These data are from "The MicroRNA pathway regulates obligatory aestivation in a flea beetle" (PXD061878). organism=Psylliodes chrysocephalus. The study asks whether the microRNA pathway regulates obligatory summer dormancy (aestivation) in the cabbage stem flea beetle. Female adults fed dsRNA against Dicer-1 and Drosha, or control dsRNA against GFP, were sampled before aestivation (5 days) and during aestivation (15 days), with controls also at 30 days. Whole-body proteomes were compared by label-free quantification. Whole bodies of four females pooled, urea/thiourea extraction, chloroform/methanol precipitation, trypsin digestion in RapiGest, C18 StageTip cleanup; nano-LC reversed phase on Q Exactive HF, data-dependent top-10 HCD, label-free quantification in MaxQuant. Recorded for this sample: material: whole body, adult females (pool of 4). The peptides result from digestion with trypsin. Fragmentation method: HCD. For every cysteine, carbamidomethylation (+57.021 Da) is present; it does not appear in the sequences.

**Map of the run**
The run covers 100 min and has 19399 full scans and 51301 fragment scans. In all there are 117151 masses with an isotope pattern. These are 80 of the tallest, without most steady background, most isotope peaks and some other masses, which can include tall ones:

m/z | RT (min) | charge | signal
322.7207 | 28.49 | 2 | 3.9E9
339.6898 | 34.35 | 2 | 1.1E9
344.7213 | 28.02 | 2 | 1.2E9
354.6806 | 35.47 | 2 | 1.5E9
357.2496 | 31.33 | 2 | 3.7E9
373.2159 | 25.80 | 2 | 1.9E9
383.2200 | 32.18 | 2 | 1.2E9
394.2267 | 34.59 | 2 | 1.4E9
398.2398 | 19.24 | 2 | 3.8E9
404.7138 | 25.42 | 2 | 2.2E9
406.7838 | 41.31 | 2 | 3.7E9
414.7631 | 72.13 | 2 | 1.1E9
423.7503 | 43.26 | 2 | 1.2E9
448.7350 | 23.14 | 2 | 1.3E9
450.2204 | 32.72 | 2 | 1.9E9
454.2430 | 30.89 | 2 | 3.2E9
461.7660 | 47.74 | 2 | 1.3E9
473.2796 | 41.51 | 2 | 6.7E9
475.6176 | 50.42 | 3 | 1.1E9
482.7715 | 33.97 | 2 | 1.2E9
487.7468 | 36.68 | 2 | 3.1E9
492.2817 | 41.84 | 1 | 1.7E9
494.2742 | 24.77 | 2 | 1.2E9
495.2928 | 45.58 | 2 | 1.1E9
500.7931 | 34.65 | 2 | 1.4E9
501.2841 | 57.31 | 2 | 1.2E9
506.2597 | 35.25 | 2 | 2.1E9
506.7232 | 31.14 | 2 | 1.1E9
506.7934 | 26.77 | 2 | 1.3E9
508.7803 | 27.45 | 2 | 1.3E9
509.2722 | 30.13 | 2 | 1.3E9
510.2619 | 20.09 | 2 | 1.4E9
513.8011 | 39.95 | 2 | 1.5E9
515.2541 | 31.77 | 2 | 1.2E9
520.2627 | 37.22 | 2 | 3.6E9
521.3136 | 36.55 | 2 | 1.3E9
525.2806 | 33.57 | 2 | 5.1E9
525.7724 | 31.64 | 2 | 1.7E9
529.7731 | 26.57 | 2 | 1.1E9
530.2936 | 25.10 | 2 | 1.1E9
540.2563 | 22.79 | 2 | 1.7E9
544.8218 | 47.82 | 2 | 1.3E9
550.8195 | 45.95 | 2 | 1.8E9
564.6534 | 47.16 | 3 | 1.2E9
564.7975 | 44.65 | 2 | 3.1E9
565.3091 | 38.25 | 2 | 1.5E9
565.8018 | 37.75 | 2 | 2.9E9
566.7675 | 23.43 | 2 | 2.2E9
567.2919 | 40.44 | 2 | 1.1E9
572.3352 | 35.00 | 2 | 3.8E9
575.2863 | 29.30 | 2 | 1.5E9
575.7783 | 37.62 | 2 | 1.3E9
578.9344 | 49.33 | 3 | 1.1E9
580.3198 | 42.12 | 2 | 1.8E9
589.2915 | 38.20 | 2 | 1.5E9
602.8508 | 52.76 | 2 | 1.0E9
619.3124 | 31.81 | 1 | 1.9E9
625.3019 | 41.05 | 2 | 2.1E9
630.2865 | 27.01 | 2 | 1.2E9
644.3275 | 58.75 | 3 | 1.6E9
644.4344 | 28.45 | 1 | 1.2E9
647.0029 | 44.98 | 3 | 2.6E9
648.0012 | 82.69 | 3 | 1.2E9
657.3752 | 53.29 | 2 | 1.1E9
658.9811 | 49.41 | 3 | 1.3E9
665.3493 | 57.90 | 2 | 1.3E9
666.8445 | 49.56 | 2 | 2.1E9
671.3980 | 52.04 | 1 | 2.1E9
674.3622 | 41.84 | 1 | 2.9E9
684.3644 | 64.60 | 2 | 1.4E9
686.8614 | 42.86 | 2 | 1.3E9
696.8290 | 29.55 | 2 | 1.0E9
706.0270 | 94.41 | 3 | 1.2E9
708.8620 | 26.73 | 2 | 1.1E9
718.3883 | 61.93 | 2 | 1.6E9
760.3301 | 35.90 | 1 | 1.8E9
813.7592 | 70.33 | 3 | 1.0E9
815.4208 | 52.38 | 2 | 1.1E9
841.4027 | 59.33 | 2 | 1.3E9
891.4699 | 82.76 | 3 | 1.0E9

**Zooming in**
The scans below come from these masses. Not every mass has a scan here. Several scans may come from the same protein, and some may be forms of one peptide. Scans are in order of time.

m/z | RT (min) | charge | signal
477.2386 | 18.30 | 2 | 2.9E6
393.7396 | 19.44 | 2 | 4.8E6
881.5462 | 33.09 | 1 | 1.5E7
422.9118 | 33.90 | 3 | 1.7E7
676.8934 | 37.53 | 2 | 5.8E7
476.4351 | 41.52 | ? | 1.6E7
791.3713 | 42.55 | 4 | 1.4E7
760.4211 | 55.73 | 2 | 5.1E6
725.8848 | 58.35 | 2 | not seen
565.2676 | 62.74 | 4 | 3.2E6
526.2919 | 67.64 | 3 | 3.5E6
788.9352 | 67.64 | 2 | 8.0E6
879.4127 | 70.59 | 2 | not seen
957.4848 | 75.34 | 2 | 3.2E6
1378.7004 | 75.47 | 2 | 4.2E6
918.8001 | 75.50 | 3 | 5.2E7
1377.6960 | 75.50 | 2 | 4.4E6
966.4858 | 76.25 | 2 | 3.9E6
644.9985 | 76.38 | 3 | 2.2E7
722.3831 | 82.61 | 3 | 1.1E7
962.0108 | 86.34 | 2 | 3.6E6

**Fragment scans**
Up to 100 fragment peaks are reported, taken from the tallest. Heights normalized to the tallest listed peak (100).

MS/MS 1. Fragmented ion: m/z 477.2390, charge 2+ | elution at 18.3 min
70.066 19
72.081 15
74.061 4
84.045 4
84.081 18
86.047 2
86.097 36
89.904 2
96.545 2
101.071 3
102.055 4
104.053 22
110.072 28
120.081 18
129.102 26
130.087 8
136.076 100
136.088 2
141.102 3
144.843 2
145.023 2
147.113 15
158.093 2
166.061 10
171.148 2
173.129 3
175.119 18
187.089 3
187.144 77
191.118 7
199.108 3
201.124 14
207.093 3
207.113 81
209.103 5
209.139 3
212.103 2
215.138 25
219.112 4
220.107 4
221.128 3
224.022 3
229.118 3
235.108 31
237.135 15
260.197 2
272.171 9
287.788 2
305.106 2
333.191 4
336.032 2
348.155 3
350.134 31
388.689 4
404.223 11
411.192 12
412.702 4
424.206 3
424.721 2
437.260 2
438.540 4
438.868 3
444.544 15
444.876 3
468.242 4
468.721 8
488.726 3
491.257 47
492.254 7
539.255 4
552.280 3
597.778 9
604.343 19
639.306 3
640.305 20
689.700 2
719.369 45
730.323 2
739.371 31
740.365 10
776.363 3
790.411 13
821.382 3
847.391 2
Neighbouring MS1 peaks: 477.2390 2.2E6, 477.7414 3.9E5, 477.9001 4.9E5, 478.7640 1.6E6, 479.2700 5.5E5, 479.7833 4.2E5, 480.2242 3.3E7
Candidates:
1. YADLSAASR: 99%
Fragment ions: 86.097 [imm. L/I], 136.076 [imm. Y], 158.093 [y1-NH3], 173.129 [int. LS-CO], 175.119 [y1], 201.124 [int. LS], 207.113 [a2], 229.118 [int. DL], 235.108 [b2], 333.191 [y3], 350.134 [b3], 404.223 [y4], 468.721 [p-NH3++], 491.257 [y5], 604.343 [y6], 719.369 [y7], 790.411 [y8]

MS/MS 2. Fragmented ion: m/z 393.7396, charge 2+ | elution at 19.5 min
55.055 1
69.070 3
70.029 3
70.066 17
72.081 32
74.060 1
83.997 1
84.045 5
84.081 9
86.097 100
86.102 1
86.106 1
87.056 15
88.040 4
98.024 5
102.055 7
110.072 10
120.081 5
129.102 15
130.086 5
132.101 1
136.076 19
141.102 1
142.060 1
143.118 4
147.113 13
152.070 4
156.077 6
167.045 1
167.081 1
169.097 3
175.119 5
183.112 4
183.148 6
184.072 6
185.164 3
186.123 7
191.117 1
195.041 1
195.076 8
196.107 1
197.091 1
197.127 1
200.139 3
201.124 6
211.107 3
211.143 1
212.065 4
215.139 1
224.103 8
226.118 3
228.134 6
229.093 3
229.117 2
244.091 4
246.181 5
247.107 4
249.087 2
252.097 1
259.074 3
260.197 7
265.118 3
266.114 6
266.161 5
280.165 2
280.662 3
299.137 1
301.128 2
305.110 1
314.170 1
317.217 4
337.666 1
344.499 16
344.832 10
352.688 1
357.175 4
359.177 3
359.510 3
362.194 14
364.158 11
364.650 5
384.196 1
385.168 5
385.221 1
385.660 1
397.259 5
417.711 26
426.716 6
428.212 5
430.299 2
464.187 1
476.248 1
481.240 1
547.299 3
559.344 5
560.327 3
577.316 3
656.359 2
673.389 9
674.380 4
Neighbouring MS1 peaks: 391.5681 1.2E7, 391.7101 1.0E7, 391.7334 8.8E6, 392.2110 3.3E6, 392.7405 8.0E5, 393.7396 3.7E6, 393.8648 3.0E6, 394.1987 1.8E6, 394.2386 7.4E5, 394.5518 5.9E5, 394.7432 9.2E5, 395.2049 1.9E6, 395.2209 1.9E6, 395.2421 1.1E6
Candidates:
1. INELAVK: 99%
Fragment ions: 72.081 [imm. V], 84.045 [imm. E-H2O], 84.081 [imm. K-NH3], 86.097 [imm. L/I], 87.056 [imm. N], 102.055 [imm. E], 129.102 [y1-H2O], 130.086 [y1-NH3], 147.113 [y1], 200.139 [a2], 211.107 [b2-NH3], 228.134 [b2], 246.181 [y2], 314.170 [int. ELA], 317.217 [y3], 357.175 [b3], 385.221 [p-NH3++], 428.212 [int. NELA], 430.299 [y4], 559.344 [y5], 656.359 [y6-NH3], 673.389 [y6]

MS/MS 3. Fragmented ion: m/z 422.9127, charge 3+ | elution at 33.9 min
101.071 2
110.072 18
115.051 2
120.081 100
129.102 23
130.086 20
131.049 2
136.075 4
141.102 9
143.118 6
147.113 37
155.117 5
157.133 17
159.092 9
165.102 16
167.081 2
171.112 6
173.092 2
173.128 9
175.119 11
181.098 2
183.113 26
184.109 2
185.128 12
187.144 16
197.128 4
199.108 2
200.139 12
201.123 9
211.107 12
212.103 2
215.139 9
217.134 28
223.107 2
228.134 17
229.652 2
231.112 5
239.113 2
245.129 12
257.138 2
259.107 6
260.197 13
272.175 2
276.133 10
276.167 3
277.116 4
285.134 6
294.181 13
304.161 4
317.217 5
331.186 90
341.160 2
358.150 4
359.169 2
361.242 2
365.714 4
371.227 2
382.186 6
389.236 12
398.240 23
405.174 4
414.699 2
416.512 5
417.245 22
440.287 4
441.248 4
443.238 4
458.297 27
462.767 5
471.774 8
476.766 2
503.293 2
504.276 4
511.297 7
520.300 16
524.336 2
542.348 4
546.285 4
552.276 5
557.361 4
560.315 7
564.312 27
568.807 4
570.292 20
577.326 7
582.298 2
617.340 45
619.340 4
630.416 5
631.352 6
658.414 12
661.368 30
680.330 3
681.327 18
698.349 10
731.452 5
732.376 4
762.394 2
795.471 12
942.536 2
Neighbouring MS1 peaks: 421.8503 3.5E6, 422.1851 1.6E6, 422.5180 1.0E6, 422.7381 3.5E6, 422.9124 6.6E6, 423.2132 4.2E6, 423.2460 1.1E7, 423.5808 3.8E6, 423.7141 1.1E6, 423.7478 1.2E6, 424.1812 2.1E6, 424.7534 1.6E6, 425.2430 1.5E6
Candidates:
1. INPFHTVPTLK: 99%
Fragment ions: 110.072 [imm. H], 120.081 [imm. F], 129.102 [y1-H2O], 130.086 [y1-NH3], 147.113 [y1], 200.139 [a2], 211.107 [b2-NH3], 228.134 [b2], 229.652 [y4++], 260.197 [y2], 359.169 [int. NPF], 361.242 [y3], 382.186 [int. PFH], 389.236 [y7-H2O++], 398.240 [y7++], 440.287 [y4-H2O], 458.297 [y4], 462.767 [y8-H2O++], 471.774 [y8++], 511.297 [y9-H2O++], 520.300 [y9++], 557.361 [y5], 568.807 [y10-NH3++], 577.326 [y10++], 658.414 [y6], 795.471 [y7], 942.536 [y8]

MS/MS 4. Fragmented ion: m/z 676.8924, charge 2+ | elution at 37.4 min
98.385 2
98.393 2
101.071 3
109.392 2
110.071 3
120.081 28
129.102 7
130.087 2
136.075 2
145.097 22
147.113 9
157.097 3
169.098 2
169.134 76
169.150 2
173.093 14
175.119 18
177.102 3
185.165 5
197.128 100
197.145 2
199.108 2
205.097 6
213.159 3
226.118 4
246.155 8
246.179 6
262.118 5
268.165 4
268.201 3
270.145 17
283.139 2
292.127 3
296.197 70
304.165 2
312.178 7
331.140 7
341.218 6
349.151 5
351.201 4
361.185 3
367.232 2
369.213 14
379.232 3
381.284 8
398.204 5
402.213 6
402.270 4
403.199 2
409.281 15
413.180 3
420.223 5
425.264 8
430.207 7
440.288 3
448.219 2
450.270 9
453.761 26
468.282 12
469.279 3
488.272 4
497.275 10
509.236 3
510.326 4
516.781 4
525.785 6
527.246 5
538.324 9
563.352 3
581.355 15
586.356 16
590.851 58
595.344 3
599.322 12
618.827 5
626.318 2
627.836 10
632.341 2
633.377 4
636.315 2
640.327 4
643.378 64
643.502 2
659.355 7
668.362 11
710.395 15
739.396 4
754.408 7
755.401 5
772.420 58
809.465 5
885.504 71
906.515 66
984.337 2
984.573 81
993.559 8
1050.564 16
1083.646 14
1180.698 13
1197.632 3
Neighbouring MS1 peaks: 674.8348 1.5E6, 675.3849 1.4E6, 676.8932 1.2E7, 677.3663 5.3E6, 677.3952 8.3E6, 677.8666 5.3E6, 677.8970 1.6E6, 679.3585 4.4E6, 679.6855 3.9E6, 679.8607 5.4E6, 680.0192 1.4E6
Candidates:
1. TAPVVIEGPSGVVK: 99%
Fragment ions: 129.102 [y1-H2O], 130.087 [y1-NH3], 145.097 [a2], 147.113 [y1], 169.098 [int. AP], 169.134 [int. PV-CO], 173.093 [b2], 185.165 [int. VI-CO], 197.128 [int. PV], 213.159 [int. VI], 246.179 [y2], 268.165 [int. APV], 270.145 [b3], 296.197 [int. PVV], 341.218 [a4], 351.201 [b4-H2O], 367.232 [int. APVV], 369.213 [b4], 402.270 [y4], 409.281 [int. PVVI], 440.288 [a5], 450.270 [b5-H2O], 468.282 [b5], 538.324 [int. PVVIE], 563.352 [b6-H2O], 586.356 [y6], 590.851 [y12++], 595.344 [int. PVVIEG], 643.378 [y7], 754.408 [y8-H2O], 755.401 [y8-NH3], 772.420 [y8], 885.504 [y9], 984.573 [y10], 1083.646 [y11], 1180.698 [y12]
Probable second peptide in the scan: VGFGSPVEGVLHR [z=2] - 157.097 [b2], 175.119 [y1], 304.165 [b3], 312.178 [y2], 361.185 [b4], 425.264 [y3], 448.219 [b5], 581.355 [y5], 710.395 [y6], 809.465 [y7], 906.515 [y8], 1050.564 [y10], 1197.632 [y11]

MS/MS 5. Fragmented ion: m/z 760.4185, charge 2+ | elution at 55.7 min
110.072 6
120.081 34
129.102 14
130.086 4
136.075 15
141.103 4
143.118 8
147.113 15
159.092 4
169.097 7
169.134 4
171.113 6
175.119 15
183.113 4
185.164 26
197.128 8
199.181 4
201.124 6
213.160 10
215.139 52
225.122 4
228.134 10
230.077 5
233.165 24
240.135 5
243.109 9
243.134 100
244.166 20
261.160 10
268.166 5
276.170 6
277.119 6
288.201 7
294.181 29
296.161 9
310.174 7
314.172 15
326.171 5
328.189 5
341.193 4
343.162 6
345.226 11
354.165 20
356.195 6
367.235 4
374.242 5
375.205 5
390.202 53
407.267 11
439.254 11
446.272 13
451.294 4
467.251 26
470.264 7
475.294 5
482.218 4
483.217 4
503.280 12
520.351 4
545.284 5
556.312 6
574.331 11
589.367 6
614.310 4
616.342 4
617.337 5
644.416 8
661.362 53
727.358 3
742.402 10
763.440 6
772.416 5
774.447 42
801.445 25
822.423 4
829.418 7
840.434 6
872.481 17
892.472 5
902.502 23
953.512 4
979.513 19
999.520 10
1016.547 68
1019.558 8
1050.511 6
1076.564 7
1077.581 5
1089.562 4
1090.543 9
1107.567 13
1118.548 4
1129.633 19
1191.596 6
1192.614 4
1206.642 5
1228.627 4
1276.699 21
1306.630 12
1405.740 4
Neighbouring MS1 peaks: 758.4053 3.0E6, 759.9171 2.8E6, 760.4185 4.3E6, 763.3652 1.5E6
Candidates:
1. IEFINQLSQTGLR selected as M+1: 99%
Fragment ions: 120.081 [imm. F], 143.118 [int. GL-CO], 171.113 [int. GL], 175.119 [y1], 183.113 [int. LS-H2O], 201.124 [int. LS], 215.139 [a2], 225.122 [b2-H2O], 228.134 [int. IN], 233.165 [int. FI-CO], 243.109 [int. NQ], 243.134 [b2], 261.160 [int. FI], 277.119 [int. EF], 288.201 [y2], 345.226 [y3], 356.195 [int. INQ], 375.205 [int. FIN], 390.202 [b3], 446.272 [y4], 475.294 [a4], 503.280 [b4], 574.331 [y5], 661.362 [y6], 774.447 [y7], 902.502 [y8], 999.520 [y9-NH3], 1016.547 [y9], 1129.633 [y10], 1276.699 [y11], 1405.740 [y12]

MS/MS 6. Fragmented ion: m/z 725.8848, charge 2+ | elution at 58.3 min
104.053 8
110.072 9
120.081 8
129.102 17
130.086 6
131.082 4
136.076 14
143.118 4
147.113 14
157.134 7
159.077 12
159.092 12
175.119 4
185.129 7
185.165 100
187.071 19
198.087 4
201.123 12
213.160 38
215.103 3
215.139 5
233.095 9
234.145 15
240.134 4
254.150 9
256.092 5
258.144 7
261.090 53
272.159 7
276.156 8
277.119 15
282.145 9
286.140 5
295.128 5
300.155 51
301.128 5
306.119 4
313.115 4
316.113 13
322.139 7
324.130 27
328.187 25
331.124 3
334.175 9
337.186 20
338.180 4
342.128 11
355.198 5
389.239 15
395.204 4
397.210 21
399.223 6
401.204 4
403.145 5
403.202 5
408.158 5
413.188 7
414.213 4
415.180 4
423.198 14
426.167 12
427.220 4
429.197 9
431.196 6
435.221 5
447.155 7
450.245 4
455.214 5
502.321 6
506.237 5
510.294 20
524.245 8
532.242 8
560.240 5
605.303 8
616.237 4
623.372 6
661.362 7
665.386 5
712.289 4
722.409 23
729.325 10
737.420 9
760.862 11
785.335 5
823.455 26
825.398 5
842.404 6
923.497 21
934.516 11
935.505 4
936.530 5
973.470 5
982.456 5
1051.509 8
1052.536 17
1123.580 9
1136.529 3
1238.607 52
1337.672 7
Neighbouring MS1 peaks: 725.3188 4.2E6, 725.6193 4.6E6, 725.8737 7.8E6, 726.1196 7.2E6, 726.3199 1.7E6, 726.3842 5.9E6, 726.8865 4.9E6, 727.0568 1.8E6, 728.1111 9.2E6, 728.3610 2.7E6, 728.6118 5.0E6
Candidates:
1. IVDAEWNILYSK: 99%
Fragment ions: 129.102 [y1-H2O], 130.086 [y1-NH3], 136.076 [imm. Y], 147.113 [y1], 159.092 [imm. W], 185.165 [a2], 213.160 [b2], 234.145 [y2], 286.140 [int. VDA], 316.113 [int. DAE], 328.187 [b3], 397.210 [y3], 399.223 [b4], 414.213 [int. WNI], 415.180 [int. VDAE], 510.294 [y4], 623.372 [y5], 737.420 [y6], 923.497 [y7], 1052.536 [y8], 1123.580 [y9], 1238.607 [y10], 1337.672 [y11]

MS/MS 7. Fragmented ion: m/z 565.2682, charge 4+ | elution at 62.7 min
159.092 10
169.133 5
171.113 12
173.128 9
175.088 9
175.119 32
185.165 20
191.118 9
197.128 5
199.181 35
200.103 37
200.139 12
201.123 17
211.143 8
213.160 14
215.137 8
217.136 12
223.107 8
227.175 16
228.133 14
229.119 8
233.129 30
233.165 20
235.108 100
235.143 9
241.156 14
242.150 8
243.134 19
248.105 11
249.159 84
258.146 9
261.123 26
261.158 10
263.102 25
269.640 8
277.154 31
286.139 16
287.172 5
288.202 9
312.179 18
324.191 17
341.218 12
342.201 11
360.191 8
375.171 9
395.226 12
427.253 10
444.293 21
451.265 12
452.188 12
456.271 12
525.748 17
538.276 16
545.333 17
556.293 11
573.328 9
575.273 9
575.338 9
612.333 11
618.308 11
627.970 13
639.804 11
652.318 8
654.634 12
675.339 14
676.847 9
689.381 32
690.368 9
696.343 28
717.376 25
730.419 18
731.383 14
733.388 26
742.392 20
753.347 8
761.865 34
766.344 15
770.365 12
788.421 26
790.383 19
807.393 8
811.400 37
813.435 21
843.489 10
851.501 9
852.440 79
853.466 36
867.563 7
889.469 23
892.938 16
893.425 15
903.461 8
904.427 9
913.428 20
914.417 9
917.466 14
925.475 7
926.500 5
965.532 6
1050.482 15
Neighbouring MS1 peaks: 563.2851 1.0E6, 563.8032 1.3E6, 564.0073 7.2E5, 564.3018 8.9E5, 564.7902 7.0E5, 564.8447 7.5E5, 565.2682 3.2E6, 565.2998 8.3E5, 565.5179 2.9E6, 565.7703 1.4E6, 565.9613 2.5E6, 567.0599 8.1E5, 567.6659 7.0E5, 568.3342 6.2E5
Candidates:
1. DFNPYVMLEVHFNNPEHR: 99%
Fragment ions: 175.119 [y1], 235.108 [a2], 263.102 [b2], 269.640 [y4++], 312.179 [y2], 324.191 [int. LEV-H2O], 342.201 [int. LEV], 360.191 [int. PYV], 375.171 [y6-NH3++], 525.748 [y8++], 538.276 [y4], 627.970 [y15+++], 639.804 [y10++], 652.318 [y5], 696.343 [y11++], 753.347 [y12-NH3++], 761.865 [y12++], 811.400 [y13++], 892.938 [y14++], 913.428 [y7], 1050.482 [y8]

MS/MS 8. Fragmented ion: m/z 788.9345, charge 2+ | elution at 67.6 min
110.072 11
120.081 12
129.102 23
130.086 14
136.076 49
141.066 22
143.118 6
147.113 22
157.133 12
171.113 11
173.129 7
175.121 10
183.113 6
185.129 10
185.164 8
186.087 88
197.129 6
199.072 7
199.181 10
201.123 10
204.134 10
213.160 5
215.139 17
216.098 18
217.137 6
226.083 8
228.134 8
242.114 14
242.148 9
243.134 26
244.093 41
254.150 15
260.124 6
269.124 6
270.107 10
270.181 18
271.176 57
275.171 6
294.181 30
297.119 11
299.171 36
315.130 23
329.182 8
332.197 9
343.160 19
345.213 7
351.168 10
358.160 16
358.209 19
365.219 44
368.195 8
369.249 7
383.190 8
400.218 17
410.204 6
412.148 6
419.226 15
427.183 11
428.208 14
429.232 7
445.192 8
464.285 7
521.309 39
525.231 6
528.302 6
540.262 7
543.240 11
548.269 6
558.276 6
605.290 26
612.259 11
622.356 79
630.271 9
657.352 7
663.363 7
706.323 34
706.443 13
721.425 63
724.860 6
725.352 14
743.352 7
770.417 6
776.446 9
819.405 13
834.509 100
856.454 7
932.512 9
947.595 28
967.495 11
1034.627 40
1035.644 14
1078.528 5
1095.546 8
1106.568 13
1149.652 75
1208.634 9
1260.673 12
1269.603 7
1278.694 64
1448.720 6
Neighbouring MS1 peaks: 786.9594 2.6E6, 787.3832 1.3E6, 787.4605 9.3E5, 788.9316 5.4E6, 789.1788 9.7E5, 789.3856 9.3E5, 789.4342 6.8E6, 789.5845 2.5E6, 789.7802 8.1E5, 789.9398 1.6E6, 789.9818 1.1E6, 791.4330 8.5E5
Candidates:
1. GGALEDSILVTGVAFK: 99%
Fragment ions: 120.081 [imm. F], 129.102 [y1-H2O], 130.086 [y1-NH3], 143.118 [int. VA-CO], 147.113 [y1], 157.133 [int. AL-CO], 171.113 [int. VA], 173.129 [int. SI-CO], 183.113 [int. SI-H2O], 185.129 [int. AL], 185.164 [int. LV-CO], 186.087 [b3], 201.123 [int. SI], 213.160 [int. LV], 215.139 [int. LE-CO], 228.134 [int. GVA], 243.134 [int. LE], 271.176 [a4], 294.181 [y2], 299.171 [b4], 329.182 [int. TGVA], 358.160 [int. LED], 365.219 [y3], 410.204 [b5-H2O], 429.232 [int. DSIL], 445.192 [int. LEDS], 464.285 [y4], 521.309 [y5], 525.231 [b6-H2O], 543.240 [b6], 612.259 [b7-H2O], 622.356 [y6], 630.271 [b7], 721.425 [y7], 725.352 [b8-H2O], 743.352 [b8], 834.509 [y8], 947.595 [y9], 1034.627 [y10], 1149.652 [y11], 1260.673 [y12-H2O], 1278.694 [y12]

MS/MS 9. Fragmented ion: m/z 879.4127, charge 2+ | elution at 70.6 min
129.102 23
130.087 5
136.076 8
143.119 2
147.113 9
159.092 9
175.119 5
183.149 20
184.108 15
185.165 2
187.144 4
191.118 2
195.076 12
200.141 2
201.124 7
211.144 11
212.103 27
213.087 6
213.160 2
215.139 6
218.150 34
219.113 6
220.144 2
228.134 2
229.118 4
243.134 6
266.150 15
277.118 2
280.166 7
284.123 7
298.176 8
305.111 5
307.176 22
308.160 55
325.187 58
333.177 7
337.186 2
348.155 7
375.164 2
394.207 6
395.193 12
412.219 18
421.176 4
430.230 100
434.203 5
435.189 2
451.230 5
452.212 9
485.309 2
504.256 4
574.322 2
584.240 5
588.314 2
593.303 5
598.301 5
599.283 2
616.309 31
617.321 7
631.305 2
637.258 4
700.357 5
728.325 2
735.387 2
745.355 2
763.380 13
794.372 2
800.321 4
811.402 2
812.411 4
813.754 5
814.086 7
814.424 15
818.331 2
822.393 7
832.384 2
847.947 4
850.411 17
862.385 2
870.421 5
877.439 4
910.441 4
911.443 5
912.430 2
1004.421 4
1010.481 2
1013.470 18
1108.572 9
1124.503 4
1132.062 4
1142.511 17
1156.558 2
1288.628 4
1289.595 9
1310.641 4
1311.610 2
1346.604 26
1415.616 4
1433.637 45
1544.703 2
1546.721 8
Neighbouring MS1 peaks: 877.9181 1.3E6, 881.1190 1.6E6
Candidates: unassigned

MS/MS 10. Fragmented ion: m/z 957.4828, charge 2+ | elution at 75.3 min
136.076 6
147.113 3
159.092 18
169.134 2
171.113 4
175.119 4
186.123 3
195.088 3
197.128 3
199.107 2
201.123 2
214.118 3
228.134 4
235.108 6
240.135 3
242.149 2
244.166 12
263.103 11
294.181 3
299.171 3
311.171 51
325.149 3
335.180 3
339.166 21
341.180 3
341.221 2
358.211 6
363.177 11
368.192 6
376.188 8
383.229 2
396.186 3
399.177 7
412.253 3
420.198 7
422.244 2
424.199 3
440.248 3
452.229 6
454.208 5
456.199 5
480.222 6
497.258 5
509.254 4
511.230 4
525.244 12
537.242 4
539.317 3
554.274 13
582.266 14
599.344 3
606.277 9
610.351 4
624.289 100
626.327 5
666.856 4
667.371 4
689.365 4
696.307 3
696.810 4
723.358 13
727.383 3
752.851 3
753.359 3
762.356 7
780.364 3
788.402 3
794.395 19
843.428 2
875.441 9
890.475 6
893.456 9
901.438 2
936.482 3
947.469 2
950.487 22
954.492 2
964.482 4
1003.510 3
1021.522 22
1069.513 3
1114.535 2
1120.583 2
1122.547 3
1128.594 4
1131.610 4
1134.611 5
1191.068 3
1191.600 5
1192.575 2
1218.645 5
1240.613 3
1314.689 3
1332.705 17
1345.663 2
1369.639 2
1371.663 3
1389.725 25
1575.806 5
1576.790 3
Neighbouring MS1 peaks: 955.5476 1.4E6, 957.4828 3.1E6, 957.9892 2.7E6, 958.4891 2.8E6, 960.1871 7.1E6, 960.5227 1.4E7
Candidates:
1. AD[-18.0106]GLWGPTLAGVAVPAGHGW: 85%
Fragment ions: 159.092 [imm. W], 169.134 [int. VP-CO], 171.113 [int. GL], 195.088 [int. GH], 197.128 [int. VP], 199.107 [int. PT], 228.134 [int. AGV], 242.149 [int. LAG], 299.171 [int. AGVA], 311.171 [a4], 339.166 [b4], 341.221 [int. LAGV], 363.177 [int. PAGH], 383.229 [int. PTLA], 399.177 [y3], 420.198 [int. PAGHG], 440.248 [int. PTLAG], 454.208 [int. D[-18.0106]GLW], 456.199 [y4], 525.244 [b5], 539.317 [int. PTLAGV], 554.274 [a6], 582.266 [b6], 624.289 [y6], 666.856 [y14++], 723.358 [y7], 762.356 [b8-H2O], 780.364 [b8], 788.402 [y16++], 794.395 [y8], 875.441 [b9-H2O], 893.456 [b9], 950.487 [y10], 964.482 [b10], 1003.510 [b11-H2O], 1021.522 [b11], 1120.583 [b12], 1134.611 [y12], 1191.600 [b13], 1314.689 [y14-H2O], 1332.705 [y14], 1389.725 [y15], 1575.806 [y16]

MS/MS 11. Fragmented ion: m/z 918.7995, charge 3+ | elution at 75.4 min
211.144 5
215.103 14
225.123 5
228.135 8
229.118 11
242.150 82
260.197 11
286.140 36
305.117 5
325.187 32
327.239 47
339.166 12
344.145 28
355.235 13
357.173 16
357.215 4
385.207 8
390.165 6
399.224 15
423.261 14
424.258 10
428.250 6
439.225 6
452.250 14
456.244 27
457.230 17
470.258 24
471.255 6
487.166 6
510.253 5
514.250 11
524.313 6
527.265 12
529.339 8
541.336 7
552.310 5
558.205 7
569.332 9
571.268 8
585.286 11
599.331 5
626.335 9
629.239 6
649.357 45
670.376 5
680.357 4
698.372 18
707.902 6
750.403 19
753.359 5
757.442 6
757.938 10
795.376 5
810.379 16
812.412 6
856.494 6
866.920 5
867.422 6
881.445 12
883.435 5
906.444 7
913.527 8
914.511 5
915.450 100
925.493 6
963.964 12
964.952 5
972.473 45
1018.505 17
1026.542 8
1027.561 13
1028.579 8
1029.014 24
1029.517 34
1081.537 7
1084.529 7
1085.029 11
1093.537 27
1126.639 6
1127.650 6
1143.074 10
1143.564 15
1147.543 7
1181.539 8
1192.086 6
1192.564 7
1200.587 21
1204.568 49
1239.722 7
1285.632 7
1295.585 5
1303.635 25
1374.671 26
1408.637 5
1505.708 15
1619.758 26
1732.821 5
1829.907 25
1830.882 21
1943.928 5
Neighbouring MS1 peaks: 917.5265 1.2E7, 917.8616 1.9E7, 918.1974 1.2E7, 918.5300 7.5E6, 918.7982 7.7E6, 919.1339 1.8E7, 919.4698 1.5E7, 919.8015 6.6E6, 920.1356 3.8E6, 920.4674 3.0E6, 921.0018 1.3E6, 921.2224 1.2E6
Candidates:
1. ALGIDVELNPINMAVGEHMTPEYLK: 99%
Fragment ions: 211.144 [int. PI], 215.103 [int. DV], 228.135 [int. LN], 229.118 [int. ID], 242.150 [b3], 260.197 [y2], 286.140 [int. GID], 325.187 [int. LNP], 327.239 [a4], 344.145 [int. DVE], 355.235 [b4], 385.207 [int. GIDV], 390.165 [int. PEY], 399.224 [int. LGID], 423.261 [y3], 452.250 [b5-H2O], 456.244 [int. VELN], 457.230 [int. IDVE], 470.258 [b5], 527.265 [int. PINMA], 541.336 [a6], 569.332 [b6], 626.335 [int. PINMAV], 649.357 [y5], 670.376 [a7], 680.357 [b7-H2O], 698.372 [b7], 750.403 [y6], 753.359 [y13++], 810.379 [y14++], 866.920 [y15++], 867.422 [y15++ isotope], 881.445 [y7], 906.444 [y16-H2O++], 915.450 [y16++], 925.493 [b9], 963.964 [y17-NH3++], 972.473 [y17++], 1018.505 [y8], 1029.014 [y18++], 1029.517 [y18++ isotope], 1084.529 [y19-H2O++], 1085.029 [y19-NH3++], 1093.537 [y19++], 1143.074 [y20++], 1147.543 [y9], 1200.587 [y21++], 1204.568 [y10], 1285.632 [y23++], 1303.635 [y11], 1374.671 [y12], 1505.708 [y13], 1619.758 [y14], 1829.907 [y16], 1943.928 [y17]

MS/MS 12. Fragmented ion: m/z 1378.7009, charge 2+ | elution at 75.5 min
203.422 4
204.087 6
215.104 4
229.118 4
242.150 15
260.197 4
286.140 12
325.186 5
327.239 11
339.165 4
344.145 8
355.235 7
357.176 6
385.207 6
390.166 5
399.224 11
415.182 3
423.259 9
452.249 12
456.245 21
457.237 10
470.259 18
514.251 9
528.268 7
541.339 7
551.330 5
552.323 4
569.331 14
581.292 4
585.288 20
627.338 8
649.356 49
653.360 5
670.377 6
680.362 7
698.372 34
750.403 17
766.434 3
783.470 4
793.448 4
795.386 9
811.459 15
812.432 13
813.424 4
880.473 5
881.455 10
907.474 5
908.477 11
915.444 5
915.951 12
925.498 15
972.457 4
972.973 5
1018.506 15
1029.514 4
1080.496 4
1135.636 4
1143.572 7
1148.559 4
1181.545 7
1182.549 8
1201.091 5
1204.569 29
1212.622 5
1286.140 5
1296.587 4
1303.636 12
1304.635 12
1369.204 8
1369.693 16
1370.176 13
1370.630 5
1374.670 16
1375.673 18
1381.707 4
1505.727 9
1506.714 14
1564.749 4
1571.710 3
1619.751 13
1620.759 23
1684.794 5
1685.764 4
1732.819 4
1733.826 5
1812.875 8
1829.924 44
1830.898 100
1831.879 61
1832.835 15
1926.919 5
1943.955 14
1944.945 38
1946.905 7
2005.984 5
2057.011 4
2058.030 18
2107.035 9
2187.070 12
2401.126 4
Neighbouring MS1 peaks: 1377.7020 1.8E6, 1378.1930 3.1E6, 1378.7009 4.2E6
Candidates:
1. ALGIDVELNPIN[+0.9840]MAVGEHMTPEYLK selected as M+1: 90%
Fragment ions: 215.104 [int. DV], 229.118 [int. ID], 242.150 [b3], 260.197 [y2], 286.140 [int. GID], 325.186 [int. LNP], 327.239 [a4], 339.165 [int. ELN-H2O], 344.145 [int. DVE], 355.235 [b4], 357.176 [int. ELN], 385.207 [int. GIDV], 390.166 [int. PEY], 399.224 [int. LGID], 423.259 [y3], 452.249 [b5-H2O], 456.245 [int. VELN], 470.259 [b5], 541.339 [a6], 569.331 [b6], 649.356 [y5], 670.377 [a7], 680.362 [b7-H2O], 698.372 [b7], 750.403 [y6], 793.448 [b8-H2O], 811.459 [b8], 881.455 [y7], 907.474 [b9-H2O], 908.477 [b9-NH3], 915.951 [y16++], 925.498 [b9], 972.973 [y17++], 1018.506 [y8], 1029.514 [y18++], 1135.636 [b11], 1143.572 [y20++], 1201.091 [y21++], 1204.569 [y10], 1286.140 [y23++], 1303.636 [y11], 1304.635 [y11 isotope], 1369.204 [p-H2O++], 1369.693 [p-NH3++], 1374.670 [y12], 1375.673 [y12 isotope], 1381.707 [b13], 1505.727 [y13], 1620.759 [y14], 1733.826 [y15], 1812.875 [y16-H2O], 1830.898 [y16], 1926.919 [y17-H2O], 1944.945 [y17], 2005.984 [b19], 2058.030 [y18], 2107.035 [b20], 2187.070 [y19], 2401.126 [y21]

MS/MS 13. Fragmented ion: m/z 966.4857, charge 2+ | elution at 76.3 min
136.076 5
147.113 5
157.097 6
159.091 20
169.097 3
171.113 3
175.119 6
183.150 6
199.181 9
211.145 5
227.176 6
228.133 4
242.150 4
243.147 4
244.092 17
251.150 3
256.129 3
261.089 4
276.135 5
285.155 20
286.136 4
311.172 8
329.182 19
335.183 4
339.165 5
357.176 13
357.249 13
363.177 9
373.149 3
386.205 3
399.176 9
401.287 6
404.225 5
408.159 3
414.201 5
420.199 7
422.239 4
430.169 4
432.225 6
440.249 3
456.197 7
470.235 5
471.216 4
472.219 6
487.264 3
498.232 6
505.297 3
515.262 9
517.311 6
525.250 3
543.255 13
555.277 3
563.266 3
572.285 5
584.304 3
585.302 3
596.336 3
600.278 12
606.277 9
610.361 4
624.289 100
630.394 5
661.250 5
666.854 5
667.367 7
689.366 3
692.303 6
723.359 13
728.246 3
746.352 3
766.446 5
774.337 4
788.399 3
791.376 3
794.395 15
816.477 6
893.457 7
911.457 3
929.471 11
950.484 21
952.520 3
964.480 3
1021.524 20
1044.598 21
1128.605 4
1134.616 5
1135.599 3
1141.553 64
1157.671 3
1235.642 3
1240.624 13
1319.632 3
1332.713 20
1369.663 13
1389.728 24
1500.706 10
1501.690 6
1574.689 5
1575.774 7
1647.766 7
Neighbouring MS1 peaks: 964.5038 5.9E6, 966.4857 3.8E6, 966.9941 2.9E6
Against scan 10, the neutral mass is about 18.01 Da heavier. The peaks in common include scan 10's y7, y8, y10, y12, y14, y14++, y15 and y16++. Moved by the same mass: that scan's b4 to 357.176, b5 to 543.255, b6 to 600.278, b9 to 911.457.
Candidates:
1. ADGLWGPTLAGVAVPAGHGW: 90%
Fragment ions: 157.097 [int. GV], 159.091 [imm. W], 169.097 [int. PA], 171.113 [int. GL], 228.133 [int. AGV], 242.150 [int. LAG], 244.092 [b3], 256.129 [int. GPT], 329.182 [a4], 339.165 [b4-H2O], 357.176 [b4], 363.177 [int. PAGH], 399.176 [y3], 420.199 [int. PAGHG], 440.249 [int. PTLAG], 456.197 [y4], 472.219 [int. DGLW], 515.262 [a5], 525.250 [b5-H2O], 543.255 [b5], 572.285 [a6], 600.278 [b6], 624.289 [y6], 666.854 [y14++], 723.359 [y7], 788.399 [y16++], 794.395 [y8], 893.457 [y9], 911.457 [b9], 950.484 [y10], 964.480 [b10-H2O], 1021.524 [y11], 1134.616 [y12], 1235.642 [y13], 1332.713 [y14], 1389.728 [y15]

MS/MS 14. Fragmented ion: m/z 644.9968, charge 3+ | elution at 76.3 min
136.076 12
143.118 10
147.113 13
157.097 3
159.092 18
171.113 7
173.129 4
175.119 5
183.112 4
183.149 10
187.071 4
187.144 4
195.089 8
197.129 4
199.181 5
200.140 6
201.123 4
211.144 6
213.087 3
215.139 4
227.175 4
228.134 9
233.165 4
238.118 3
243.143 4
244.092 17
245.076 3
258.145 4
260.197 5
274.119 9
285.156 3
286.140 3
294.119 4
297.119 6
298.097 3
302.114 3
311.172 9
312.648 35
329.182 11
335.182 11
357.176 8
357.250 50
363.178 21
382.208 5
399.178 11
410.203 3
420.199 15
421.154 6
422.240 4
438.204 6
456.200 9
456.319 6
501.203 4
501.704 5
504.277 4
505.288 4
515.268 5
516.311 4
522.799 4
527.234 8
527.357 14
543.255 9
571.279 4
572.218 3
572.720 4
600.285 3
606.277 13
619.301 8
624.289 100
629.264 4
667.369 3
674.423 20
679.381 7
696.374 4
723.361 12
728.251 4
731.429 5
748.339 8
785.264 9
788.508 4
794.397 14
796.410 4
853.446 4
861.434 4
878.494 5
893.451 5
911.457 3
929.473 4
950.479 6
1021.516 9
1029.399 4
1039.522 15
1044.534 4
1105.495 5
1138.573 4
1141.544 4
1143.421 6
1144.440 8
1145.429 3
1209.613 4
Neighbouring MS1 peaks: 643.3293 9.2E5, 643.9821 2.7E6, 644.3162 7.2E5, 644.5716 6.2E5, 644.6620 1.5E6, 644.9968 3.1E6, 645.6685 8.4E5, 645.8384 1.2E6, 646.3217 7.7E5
Candidates:
1. ADGLWGPTLAGVAVPAGHGW selected as M+1: 99%
Fragment ions: 159.092 [imm. W], 187.071 [b2], 228.134 [int. AGV], 244.092 [b3], 286.140 [int. DGL], 312.648 [y6++], 329.182 [a4], 357.176 [b4], 363.178 [int. PAGH], 399.178 [y3], 420.199 [int. PAGHG], 456.200 [y4], 527.234 [y5], 543.255 [b5], 600.285 [b6], 624.289 [y6], 723.361 [y7], 794.397 [y8], 893.451 [y9], 911.457 [b9], 950.479 [y10], 1021.516 [y11], 1039.522 [b11], 1138.573 [b12], 1209.613 [b13]

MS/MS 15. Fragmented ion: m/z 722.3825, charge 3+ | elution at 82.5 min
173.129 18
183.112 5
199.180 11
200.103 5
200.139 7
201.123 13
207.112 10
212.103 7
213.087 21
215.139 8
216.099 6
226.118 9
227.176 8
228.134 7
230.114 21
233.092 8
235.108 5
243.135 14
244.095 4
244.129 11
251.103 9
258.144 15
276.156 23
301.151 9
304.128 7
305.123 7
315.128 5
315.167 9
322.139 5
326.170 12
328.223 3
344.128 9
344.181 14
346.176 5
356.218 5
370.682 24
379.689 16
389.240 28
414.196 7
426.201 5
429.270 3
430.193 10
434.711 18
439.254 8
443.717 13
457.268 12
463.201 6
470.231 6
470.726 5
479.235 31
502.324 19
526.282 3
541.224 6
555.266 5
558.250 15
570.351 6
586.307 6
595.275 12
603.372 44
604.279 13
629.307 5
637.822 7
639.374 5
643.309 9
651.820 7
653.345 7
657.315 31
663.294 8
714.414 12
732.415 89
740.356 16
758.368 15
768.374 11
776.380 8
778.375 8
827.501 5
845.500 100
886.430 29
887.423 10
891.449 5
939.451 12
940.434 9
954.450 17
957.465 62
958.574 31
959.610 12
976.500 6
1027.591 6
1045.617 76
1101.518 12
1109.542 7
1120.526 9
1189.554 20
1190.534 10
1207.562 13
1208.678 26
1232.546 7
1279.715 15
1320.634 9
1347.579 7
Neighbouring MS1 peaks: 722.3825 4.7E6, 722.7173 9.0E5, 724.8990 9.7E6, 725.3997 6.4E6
Candidates:
1. DKADQVTQAYSLLETLLEK: 98%
Fragment ions: 173.129 [int. VT-CO], 183.112 [int. VT-H2O], 199.180 [int. LL-CO], 200.103 [int. QA], 200.139 [int. KA], 201.123 [int. VT], 207.112 [int. AY-CO], 212.103 [int. TQ-H2O], 215.139 [int. TL], 216.099 [int. DQ-CO], 226.118 [b2-H2O], 227.176 [int. LL], 228.134 [int. QV], 230.114 [int. TQ], 233.092 [int. YS-H2O], 235.108 [int. AY], 243.135 [int. LE], 244.095 [int. DQ], 244.129 [b2], 251.103 [int. YS], 258.144 [y2-H2O], 276.156 [y2], 301.151 [int. TQA], 304.128 [int. AYS-H2O], 315.128 [int. ADQ], 315.167 [b3], 322.139 [int. AYS], 326.170 [int. LET-H2O], 328.223 [int. TLL], 344.181 [int. LET], 356.218 [int. LLE], 370.682 [b7-H2O++], 379.689 [b7++], 389.240 [y3], 414.196 [int. ADQV], 430.193 [b4], 434.711 [b8-H2O++], 443.717 [b8++], 457.268 [int. LLET], 470.231 [b9-H2O++], 470.726 [b9-NH3++], 479.235 [b9++], 502.324 [y4], 541.224 [b5-NH3], 558.250 [b5], 595.275 [b11-H2O++], 603.372 [y5], 604.279 [b11++], 651.820 [b12-H2O++], 657.315 [b6], 732.415 [y6], 740.356 [b7-H2O], 758.368 [b7], 845.500 [y7], 886.430 [b8], 939.451 [b9-H2O], 940.434 [b9-NH3], 957.465 [b9], 958.574 [y8], 1045.617 [y9], 1120.526 [b10], 1189.554 [b11-H2O], 1190.534 [b11-NH3], 1207.562 [b11], 1208.678 [y10], 1279.715 [y11], 1320.634 [b12]

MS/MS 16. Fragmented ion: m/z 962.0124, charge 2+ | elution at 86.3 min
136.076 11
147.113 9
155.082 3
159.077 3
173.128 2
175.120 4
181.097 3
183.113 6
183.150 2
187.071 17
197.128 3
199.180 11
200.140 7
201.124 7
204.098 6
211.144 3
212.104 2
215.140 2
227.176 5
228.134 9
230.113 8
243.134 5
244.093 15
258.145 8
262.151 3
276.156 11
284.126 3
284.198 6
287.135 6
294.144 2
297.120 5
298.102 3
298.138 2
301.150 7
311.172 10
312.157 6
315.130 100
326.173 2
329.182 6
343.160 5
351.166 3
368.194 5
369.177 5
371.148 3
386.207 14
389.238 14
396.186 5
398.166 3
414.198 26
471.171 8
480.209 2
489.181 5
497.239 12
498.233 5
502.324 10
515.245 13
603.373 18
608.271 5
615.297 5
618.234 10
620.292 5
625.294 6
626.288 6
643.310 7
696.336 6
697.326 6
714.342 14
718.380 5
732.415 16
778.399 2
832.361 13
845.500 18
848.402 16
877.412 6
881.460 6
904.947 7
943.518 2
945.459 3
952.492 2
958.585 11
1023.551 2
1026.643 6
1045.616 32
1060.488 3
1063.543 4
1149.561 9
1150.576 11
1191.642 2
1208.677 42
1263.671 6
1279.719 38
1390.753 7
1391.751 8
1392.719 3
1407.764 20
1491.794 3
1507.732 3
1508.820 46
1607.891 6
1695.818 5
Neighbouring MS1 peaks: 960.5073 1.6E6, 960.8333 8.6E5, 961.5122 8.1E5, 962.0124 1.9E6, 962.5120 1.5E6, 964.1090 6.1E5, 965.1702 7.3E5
Candidates:
1. ADQVTQAYSLLETLLEK selected as M+1: 99%
Fragment ions: 136.076 [imm. Y], 147.113 [y1], 159.077 [a2], 173.128 [int. VT-CO], 183.113 [int. VT-H2O], 187.071 [b2], 197.128 [int. TL-H2O], 199.180 [int. LL-CO], 200.140 [int. QV-CO], 201.124 [int. VT], 212.104 [int. TQ-H2O], 215.140 [int. TL], 227.176 [int. LL], 228.134 [int. QV], 230.113 [int. TQ], 243.134 [int. LE], 244.093 [int. DQ], 258.145 [y2-H2O], 276.156 [y2], 287.135 [a3], 297.120 [b3-H2O], 298.102 [b3-NH3], 301.150 [int. TQA], 311.172 [int. QVT-H2O], 315.130 [b3], 329.182 [int. QVT], 343.160 [int. DQV], 386.207 [a4], 389.238 [y3], 396.186 [b4-H2O], 414.198 [b4], 497.239 [b5-H2O], 502.324 [y4], 515.245 [b5], 603.373 [y5], 625.294 [b6-H2O], 643.310 [b6], 696.336 [b7-H2O], 714.342 [b7], 732.415 [y6], 845.500 [y7], 877.412 [b8], 958.585 [y8], 1045.616 [y9], 1060.488 [b10-NH3], 1191.642 [y10-NH3], 1208.677 [y10], 1279.719 [y11], 1390.753 [y12-NH3], 1391.751 [y12-NH3 isotope], 1407.764 [y12], 1491.794 [y13-NH3], 1508.820 [y13], 1607.891 [y14]

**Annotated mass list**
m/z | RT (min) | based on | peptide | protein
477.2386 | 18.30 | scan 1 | YADLSAASR | Glutathione S-transferase (A0A9P0CW63)
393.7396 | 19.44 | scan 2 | INELAVK | T-complex protein 1 subunit eta (A0A9P0CN94)
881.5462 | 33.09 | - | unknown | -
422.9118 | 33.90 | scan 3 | INPFHTVPTLK | Glutathione S-transferase (A0A9P0CW63)
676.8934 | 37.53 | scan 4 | TAPVVIEGPSGVVK | Uncharacterized protein (A0A9P0GAJ5)
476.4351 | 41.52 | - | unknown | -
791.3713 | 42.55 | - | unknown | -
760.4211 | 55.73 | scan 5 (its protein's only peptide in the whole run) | IEFINQLSQTGLR selected as M+1 | hydroxymethylglutaryl-CoA lyase (A0A9P0CNN2) (rests on one peptide)
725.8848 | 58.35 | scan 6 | IVDAEWNILYSK | T-complex protein 1 subunit eta (A0A9P0CN94)
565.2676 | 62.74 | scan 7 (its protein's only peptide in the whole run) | DFNPYVMLEVHFNNPEHR | DOMON domain-containing protein (A0A9P0D3Q2) (rests on one peptide)
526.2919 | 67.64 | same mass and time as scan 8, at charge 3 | GGALEDSILVTGVAFK | T-complex protein 1 subunit eta (A0A9P0CN94)
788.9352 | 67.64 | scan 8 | GGALEDSILVTGVAFK | T-complex protein 1 subunit eta (A0A9P0CN94)
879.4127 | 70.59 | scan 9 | unknown | -
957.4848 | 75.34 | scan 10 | AD[-18.0106]GLWGPTLAGVAVPAGHGW | Uncharacterized protein (A0A9P0GAJ5)
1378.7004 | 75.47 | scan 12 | ALGIDVELNPIN[+0.9840]MAVGEHMTPEYLK selected as M+1 | Glutathione S-transferase (A0A9P0CW63)
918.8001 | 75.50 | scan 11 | ALGIDVELNPINMAVGEHMTPEYLK | Glutathione S-transferase (A0A9P0CW63)
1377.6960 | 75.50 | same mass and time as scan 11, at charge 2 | ALGIDVELNPINMAVGEHMTPEYLK | Glutathione S-transferase (A0A9P0CW63)
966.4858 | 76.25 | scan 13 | ADGLWGPTLAGVAVPAGHGW | Uncharacterized protein (A0A9P0GAJ5)
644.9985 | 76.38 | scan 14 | ADGLWGPTLAGVAVPAGHGW selected as M+1 | Uncharacterized protein (A0A9P0GAJ5)
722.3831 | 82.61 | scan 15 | DKADQVTQAYSLLETLLEK | Glutathione S-transferase (A0A9P0CW63)
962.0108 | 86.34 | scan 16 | ADQVTQAYSLLETLLEK selected as M+1 | Glutathione S-transferase (A0A9P0CW63)

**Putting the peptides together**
- Scans 1, 3, 11, 12, 15 and 16: 5 peptides of Glutathione S-transferase (PSYICH_LOCUS7265, A0A9P0CW63). These scans cover residues 7-15, 23-58 and 128-146 of its 216 residues.
- Scans 2, 6 and 8: 3 peptides of T-complex protein 1 subunit eta (PSYICH_LOCUS2662, A0A9P0CN94). These scans cover residues 136-142, 202-217 and 266-277 of its 540 residues.
- Scans 4, 10, 13 and 14: 2 peptides of Uncharacterized protein (PSYICH_LOCUS8536, A0A9P0GAJ5). These scans cover residues 110-143 of its 143 residues.